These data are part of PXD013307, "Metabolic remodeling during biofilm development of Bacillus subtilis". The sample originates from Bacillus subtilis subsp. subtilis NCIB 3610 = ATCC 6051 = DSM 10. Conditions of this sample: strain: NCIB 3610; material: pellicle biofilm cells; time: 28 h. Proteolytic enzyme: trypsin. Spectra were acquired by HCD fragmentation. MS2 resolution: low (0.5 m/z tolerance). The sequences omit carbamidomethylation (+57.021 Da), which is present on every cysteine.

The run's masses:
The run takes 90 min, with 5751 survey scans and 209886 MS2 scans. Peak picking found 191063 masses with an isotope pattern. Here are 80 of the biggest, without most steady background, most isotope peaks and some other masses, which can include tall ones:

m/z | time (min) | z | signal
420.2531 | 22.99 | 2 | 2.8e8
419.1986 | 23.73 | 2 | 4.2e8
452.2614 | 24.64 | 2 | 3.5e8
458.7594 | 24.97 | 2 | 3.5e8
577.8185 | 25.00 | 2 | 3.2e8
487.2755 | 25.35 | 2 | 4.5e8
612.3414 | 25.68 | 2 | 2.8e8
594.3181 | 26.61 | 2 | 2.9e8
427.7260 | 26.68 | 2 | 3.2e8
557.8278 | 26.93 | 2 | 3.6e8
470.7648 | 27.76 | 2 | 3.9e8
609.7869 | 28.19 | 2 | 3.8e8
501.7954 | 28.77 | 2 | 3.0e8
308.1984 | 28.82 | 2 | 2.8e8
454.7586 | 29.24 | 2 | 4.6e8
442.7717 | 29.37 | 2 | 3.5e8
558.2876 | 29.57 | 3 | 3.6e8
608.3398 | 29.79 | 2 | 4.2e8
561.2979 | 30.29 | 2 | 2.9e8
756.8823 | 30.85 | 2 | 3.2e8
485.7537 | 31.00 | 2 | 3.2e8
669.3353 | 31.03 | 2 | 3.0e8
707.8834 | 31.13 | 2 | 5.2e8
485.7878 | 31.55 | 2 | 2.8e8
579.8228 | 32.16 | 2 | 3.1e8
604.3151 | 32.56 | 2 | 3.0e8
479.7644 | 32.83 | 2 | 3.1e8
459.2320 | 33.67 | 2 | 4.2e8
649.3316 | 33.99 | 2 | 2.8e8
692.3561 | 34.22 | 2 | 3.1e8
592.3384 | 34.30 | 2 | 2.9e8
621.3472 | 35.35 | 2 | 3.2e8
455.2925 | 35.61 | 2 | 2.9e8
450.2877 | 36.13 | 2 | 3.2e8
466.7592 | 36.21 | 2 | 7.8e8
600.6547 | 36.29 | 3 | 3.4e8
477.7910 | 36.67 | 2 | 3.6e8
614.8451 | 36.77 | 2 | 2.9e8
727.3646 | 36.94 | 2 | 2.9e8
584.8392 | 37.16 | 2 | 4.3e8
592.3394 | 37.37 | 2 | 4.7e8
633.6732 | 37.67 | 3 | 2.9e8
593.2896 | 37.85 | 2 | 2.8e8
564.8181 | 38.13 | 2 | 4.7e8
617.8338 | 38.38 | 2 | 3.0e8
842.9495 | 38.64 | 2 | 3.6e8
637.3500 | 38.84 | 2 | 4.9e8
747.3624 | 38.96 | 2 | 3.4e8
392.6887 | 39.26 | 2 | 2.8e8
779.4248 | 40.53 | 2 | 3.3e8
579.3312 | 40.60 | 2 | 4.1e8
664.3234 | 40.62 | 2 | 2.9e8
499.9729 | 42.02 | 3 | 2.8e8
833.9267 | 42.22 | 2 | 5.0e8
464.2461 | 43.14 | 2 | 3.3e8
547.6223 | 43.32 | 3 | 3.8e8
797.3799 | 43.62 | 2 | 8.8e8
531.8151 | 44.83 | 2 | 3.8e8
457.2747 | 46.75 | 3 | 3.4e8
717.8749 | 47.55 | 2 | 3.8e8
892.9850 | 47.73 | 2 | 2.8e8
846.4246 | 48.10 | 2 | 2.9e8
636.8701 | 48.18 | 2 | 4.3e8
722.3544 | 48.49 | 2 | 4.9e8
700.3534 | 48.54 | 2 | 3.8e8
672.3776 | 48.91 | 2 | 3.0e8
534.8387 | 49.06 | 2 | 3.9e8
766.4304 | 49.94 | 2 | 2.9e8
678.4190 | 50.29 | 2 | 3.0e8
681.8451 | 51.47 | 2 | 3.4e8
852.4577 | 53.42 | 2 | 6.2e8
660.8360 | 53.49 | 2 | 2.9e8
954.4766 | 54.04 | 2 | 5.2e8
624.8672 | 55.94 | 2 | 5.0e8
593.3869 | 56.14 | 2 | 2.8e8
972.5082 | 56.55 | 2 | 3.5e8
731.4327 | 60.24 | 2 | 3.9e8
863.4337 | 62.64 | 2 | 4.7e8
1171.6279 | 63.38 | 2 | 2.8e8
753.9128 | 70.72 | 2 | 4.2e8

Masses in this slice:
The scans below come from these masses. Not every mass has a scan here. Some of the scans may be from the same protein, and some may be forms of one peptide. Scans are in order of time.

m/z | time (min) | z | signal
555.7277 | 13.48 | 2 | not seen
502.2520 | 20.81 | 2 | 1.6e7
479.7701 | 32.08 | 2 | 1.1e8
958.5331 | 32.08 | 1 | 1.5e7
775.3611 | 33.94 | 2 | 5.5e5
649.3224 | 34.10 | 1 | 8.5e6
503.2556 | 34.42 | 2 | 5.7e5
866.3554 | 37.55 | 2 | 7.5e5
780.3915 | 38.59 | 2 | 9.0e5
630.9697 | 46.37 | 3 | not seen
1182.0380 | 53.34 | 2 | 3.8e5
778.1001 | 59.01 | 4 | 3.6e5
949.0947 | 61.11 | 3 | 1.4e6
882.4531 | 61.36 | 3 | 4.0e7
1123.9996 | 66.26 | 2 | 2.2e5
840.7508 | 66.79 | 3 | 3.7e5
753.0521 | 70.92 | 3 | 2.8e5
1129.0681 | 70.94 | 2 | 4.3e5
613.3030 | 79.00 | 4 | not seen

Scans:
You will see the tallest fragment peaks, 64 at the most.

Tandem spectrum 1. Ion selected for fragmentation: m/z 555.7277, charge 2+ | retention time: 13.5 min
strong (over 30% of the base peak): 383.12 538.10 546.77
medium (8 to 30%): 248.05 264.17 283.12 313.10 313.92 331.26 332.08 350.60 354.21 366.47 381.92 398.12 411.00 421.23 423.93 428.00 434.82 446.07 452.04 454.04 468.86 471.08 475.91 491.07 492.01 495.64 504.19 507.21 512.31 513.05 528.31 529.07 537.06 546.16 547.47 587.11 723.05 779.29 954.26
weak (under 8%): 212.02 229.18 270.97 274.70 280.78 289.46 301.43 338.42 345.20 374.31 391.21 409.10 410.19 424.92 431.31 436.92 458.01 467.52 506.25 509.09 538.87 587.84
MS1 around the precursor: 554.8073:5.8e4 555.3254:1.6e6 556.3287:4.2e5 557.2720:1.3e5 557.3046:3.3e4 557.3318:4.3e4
Assigned peaks: no ion series assigned
Candidate: no reliable match

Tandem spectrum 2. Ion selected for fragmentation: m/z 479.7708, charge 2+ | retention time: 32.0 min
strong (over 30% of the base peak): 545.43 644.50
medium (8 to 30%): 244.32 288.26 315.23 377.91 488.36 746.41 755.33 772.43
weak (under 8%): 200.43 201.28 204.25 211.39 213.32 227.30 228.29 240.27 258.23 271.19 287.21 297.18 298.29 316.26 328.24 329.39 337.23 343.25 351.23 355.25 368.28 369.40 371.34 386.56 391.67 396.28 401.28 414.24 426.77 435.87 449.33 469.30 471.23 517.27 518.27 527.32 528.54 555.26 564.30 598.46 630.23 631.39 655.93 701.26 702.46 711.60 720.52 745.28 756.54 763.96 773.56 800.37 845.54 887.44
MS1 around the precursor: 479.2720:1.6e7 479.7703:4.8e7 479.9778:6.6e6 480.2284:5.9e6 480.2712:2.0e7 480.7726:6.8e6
Assigned peaks: [(271.19, "y2-NH3"), (287.21, "a3"), (288.26, "y2"), (297.18, "b3-H2O"), (298.29, "b3-NH3"), (315.23, "b3"), (377.91, "y7-H2O^2+"), (401.28, "y3"), (414.24, "b4"), (488.36, "y4"), (527.32, "y5-H2O"), (545.43, "y5"), (644.50, "y6"), (772.43, "y7"), (773.56, "y7 iso1")]
Candidate: ADQVGSLLR, firm, 99%

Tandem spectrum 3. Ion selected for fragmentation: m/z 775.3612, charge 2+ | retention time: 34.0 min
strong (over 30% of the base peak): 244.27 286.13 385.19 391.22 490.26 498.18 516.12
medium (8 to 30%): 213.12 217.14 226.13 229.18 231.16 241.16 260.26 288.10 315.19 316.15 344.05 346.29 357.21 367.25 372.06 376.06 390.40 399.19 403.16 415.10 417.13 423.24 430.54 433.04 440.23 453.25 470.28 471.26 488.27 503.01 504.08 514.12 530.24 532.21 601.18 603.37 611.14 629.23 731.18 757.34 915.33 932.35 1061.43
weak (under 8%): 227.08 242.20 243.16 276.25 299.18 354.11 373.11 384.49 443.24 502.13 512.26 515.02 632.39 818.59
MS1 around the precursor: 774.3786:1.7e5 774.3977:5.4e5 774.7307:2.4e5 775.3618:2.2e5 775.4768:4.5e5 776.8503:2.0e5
Assigned peaks: [(229.18, "b2"), (286.13, "y2-H2O"), (357.21, "y3-H2O"), (376.06, "b3"), (471.26, "b4-H2O"), (503.01, "y4"), (632.39, "y5"), (818.59, "y7"), (915.33, "y8-NH3"), (932.35, "y8"), (1061.43, "y9")]
Candidate: IDFIENGEEQAER, good, 90%

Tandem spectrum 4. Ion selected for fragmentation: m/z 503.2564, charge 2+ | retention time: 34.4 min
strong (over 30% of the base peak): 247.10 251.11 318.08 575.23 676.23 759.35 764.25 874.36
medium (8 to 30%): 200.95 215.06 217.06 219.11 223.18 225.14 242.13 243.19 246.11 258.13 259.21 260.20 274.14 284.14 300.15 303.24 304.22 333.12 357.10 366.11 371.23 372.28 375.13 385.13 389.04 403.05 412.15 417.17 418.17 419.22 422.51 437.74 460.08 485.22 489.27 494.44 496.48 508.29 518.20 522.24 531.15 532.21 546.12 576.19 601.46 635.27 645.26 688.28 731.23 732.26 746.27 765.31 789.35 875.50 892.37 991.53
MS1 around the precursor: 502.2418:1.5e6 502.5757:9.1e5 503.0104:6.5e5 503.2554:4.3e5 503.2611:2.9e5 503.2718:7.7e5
Assigned peaks: [(247.10, "b2"), (318.08, "b3"), (389.04, "y3"), (437.74, "y8^2+"), (494.44, "prec-H2O^2+"), (518.20, "y4"), (575.23, "y5"), (576.19, "y5 iso1"), (688.28, "y6"), (759.35, "y7"), (874.36, "y8")]
Candidate: MDAIGELTR, firm, 99%

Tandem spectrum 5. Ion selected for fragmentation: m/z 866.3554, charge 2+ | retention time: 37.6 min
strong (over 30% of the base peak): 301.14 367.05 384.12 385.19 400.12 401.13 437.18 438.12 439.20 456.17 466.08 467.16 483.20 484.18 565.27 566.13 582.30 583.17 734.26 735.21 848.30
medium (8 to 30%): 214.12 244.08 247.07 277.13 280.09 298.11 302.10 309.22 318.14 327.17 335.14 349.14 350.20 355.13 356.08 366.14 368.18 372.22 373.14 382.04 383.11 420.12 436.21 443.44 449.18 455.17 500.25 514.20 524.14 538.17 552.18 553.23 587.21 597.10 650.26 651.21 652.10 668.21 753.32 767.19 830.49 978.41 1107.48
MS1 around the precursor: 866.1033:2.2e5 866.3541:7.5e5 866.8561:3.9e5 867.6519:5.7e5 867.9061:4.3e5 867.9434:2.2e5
Assigned peaks: [(247.07, "b2"), (318.14, "b3"), (420.12, "y3-NH3"), (437.18, "y3"), (566.13, "y4"), (597.10, "a5"), (734.26, "y6"), (735.21, "y6 iso1"), (978.41, "y8"), (1107.48, "y9")]
Candidate: MDACFEDEPAEYVR, good, 90%

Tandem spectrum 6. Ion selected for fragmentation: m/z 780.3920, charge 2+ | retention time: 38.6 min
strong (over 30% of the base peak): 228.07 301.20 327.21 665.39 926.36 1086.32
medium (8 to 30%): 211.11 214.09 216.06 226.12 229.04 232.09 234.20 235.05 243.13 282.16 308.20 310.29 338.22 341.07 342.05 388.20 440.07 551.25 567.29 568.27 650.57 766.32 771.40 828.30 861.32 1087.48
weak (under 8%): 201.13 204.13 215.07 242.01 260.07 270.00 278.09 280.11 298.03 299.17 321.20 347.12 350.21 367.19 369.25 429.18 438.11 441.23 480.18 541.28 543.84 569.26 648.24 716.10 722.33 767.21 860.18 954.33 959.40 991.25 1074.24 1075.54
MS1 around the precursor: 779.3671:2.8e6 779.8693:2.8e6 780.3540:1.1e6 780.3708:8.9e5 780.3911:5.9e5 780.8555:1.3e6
Assigned peaks: [(204.13, "y2"), (282.16, "b3"), (301.20, "y3"), (369.25, "b4"), (388.20, "y4"), (541.28, "a6"), (551.25, "y5"), (648.24, "y6-NH3"), (665.39, "y6"), (771.40, "prec-H2O^2+"), (828.30, "y7")]
Candidate: APISSLYYNYSPGK, firm, 99%

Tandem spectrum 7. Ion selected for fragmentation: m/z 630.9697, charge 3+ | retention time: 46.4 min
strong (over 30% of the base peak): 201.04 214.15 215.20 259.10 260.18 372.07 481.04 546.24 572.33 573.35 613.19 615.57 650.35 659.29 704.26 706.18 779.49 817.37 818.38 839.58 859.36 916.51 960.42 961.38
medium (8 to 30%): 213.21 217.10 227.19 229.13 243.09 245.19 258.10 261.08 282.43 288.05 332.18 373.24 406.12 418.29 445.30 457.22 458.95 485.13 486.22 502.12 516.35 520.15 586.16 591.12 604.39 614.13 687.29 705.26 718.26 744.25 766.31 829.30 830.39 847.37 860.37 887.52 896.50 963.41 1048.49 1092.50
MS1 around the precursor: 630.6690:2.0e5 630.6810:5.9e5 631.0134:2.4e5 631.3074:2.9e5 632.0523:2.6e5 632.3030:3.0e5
Assigned peaks: [(214.15, "b2"), (243.09, "y2-NH3"), (260.18, "y2"), (418.29, "y4"), (591.12, "b5"), (615.57, "y11^2+"), (650.35, "y6"), (766.31, "y14^2+"), (779.49, "y7"), (839.58, "y15^2+"), (896.50, "y16^2+"), (963.41, "y9"), (1092.50, "y10")]
Candidate: VNFDDAHEAIETMASIK, firm, 99%

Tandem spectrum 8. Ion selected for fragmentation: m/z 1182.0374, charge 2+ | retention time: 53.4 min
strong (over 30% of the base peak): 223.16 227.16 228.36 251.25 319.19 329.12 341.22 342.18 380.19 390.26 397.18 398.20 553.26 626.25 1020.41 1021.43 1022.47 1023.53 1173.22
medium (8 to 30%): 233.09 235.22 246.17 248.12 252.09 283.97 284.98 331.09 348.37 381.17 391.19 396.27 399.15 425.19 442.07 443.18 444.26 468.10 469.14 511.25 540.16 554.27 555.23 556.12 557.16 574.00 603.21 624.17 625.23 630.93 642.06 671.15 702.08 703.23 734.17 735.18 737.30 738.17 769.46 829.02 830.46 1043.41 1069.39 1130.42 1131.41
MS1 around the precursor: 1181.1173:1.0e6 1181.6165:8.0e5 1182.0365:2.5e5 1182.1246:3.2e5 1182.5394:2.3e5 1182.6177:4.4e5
Assigned peaks: [(223.16, "a2"), (233.09, "b2-H2O"), (251.25, "b2"), (380.19, "b3-H2O"), (398.20, "b3"), (511.25, "b4"), (540.16, "y4"), (626.25, "b5"), (671.15, "y5"), (737.30, "b6-H2O"), (1043.41, "y8"), (1069.39, "b9"), (1130.42, "y9")]
Candidate: HLFIDEAQDYSPFQMAYMR with an M+1 precursor, firm, 99%

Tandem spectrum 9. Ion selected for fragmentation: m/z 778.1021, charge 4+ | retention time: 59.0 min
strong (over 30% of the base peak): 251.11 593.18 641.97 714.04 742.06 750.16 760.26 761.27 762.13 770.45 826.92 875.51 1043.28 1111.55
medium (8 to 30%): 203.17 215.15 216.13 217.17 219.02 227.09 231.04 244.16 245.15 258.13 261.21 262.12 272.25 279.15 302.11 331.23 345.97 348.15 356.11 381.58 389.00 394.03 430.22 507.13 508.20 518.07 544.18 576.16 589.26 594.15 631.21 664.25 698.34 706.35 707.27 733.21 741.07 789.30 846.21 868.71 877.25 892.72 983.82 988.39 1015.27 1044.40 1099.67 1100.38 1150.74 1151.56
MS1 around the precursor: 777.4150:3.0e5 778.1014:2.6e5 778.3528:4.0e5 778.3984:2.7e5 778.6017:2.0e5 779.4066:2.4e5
Assigned peaks: [(203.17, "b2"), (261.21, "y2-NH3"), (507.13, "y4"), (641.97, "y11^2+"), (706.35, "y12^2+"), (770.45, "y13^2+"), (826.92, "y14^2+"), (846.21, "y7"), (892.72, "y15^2+"), (1043.28, "y18^2+"), (1099.67, "y19^2+")]
Candidate: AMFNTDMTIGDEMLQEVLSHHSDTQMK, good, 90%

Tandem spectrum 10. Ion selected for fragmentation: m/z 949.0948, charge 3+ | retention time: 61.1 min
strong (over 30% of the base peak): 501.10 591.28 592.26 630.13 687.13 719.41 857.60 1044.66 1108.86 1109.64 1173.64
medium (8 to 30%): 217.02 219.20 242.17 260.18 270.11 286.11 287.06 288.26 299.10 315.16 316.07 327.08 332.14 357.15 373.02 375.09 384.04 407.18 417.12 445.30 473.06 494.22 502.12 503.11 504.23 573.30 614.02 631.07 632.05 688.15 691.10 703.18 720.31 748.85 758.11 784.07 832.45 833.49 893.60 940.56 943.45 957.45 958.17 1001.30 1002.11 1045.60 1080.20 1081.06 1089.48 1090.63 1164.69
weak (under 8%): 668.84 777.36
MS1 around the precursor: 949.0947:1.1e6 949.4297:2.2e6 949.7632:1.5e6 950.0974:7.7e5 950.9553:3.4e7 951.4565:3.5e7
Assigned peaks: no ion series assigned
Candidate: unidentified

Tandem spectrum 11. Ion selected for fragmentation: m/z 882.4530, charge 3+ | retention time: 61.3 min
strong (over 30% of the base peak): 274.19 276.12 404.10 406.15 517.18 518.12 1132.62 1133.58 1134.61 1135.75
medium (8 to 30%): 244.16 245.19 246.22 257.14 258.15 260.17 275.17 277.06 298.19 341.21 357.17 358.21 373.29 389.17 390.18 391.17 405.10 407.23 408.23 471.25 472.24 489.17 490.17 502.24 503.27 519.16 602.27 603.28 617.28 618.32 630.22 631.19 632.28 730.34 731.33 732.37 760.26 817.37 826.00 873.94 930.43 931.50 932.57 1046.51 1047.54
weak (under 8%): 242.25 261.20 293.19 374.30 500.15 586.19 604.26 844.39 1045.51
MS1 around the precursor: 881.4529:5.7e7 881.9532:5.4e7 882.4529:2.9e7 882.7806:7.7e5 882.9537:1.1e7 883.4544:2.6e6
Assigned peaks: no ion series assigned
Candidate: none found

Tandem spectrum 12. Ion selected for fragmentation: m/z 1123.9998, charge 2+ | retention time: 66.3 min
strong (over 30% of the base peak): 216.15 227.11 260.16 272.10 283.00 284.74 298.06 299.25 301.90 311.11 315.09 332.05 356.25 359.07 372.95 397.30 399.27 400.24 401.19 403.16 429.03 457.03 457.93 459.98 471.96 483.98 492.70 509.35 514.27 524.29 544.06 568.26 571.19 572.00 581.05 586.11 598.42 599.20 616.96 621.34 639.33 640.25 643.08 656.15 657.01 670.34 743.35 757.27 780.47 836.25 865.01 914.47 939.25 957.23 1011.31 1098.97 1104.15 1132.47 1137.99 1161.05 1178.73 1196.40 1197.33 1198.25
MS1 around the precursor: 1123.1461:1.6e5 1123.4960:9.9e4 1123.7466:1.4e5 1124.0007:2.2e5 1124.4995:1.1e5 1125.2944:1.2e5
Assigned peaks: no ion series assigned
Candidate: none found

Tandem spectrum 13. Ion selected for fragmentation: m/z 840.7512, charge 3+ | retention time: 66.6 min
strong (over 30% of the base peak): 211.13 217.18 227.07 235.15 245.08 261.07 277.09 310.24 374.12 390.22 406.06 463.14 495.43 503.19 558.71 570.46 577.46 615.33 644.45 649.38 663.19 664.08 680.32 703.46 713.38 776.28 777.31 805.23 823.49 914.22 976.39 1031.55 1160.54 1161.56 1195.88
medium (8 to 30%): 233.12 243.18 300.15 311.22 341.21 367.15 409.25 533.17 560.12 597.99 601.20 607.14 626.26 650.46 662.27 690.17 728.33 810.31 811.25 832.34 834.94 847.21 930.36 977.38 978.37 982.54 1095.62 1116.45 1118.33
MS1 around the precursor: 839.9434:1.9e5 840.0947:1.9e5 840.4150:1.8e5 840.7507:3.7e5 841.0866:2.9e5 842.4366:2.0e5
Assigned peaks: no ion series assigned
Candidate: no reliable match

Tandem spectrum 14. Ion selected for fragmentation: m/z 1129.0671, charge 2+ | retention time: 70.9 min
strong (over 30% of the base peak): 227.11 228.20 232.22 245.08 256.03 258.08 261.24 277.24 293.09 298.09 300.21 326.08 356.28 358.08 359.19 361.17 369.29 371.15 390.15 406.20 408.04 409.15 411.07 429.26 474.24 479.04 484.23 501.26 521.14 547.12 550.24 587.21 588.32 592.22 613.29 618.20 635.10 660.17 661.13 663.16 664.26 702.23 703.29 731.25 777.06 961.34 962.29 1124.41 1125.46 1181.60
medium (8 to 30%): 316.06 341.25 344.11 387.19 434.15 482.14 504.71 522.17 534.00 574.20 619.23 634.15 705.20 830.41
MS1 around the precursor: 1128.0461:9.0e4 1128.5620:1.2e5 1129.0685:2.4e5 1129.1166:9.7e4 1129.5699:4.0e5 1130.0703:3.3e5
Assigned peaks: [(227.11, "b2"), (232.22, "y2"), (344.11, "y3-NH3"), (361.17, "y3"), (390.15, "b3"), (474.24, "y4"), (501.26, "b4-H2O"), (587.21, "y5"), (588.32, "y5 iso1"), (634.15, "b5"), (702.23, "y6"), (705.20, "b6"), (777.06, "y13^2+"), (830.41, "y7"), (961.34, "y8"), (962.29, "y8 iso1"), (1124.41, "y9"), (1125.46, "y9 iso1")]
Candidate: LLYEDAAPFLYMQDLIEGR, firm, 99%

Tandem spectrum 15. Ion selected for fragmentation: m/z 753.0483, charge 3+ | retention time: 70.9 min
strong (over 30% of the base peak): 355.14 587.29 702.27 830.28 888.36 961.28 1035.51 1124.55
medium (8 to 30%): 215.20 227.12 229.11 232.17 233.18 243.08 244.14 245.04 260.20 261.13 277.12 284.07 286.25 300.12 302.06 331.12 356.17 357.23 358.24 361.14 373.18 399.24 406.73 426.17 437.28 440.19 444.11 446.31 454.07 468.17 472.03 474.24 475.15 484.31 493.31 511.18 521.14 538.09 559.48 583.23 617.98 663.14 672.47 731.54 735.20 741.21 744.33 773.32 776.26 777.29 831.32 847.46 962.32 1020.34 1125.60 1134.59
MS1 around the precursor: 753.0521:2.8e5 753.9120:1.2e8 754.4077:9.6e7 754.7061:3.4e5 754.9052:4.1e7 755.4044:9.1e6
Same neutral mass as scan 14, in a different charge state and at about the same time. The peaks in common include scan 14's y2, y3, y4, y5, y6, y7, y8 and y9.
Assigned peaks: [(227.12, "b2"), (232.17, "y2"), (361.14, "y3"), (474.24, "y4"), (587.29, "y5"), (702.27, "y6"), (741.21, "y12^2+"), (776.26, "b7"), (777.29, "b7 iso1"), (830.28, "y7"), (831.32, "y7 iso1"), (961.28, "y8"), (962.32, "y8 iso1"), (1020.34, "b9"), (1124.55, "y9"), (1125.60, "y9 iso1")]
Candidate: LLYEDAAPFLYMQDLIEGR, firm, 99%

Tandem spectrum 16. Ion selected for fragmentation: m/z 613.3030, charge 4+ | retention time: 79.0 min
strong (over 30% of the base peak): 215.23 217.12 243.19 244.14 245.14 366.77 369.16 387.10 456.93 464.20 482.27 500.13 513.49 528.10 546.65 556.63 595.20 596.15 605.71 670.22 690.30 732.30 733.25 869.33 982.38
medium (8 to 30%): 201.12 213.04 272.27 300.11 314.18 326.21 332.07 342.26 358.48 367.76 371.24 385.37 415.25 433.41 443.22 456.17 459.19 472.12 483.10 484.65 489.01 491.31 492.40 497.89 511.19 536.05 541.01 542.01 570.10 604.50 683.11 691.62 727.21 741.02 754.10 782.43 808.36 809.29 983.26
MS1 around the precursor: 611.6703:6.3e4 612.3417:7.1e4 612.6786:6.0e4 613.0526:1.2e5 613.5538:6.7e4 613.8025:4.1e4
Assigned peaks: no ion series assigned
Candidate: no peptide assigned

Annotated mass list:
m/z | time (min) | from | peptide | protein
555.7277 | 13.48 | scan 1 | unlabelled | -
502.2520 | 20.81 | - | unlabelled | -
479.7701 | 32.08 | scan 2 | ADQVGSLLR | yxjG
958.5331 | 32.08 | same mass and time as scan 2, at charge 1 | ADQVGSLLR | yxjG
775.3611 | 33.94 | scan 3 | IDFIENGEEQAER | helD
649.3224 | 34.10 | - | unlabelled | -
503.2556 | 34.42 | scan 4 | MDAIGELTR | helD
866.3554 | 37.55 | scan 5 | MDACFEDEPAEYVR | helD
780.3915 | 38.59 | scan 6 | APISSLYYNYSPGK | helD
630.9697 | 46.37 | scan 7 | VNFDDAHEAIETMASIK | helD
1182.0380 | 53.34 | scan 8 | HLFIDEAQDYSPFQMAYMR with an M+1 precursor | helD
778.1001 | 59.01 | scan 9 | AMFNTDMTIGDEMLQEVLSHHSDTQMK | helD
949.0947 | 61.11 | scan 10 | unlabelled | -
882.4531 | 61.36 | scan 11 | unlabelled | -
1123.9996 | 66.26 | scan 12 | unlabelled | -
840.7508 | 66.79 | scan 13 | unlabelled | -
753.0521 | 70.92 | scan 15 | LLYEDAAPFLYMQDLIEGR | helD
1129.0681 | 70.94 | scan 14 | LLYEDAAPFLYMQDLIEGR | helD
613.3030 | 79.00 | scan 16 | unlabelled | -

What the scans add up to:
- Scans 3, 4, 5, 6, 7, 8, 9, 14 and 15: 8 peptides of DNA helicase IV (helD, O32215). These scans cover residues 53-69, 104-116, 139-152, 181-207, 500-508, 516-534, 542-560 and 589-602 of its 774 residues.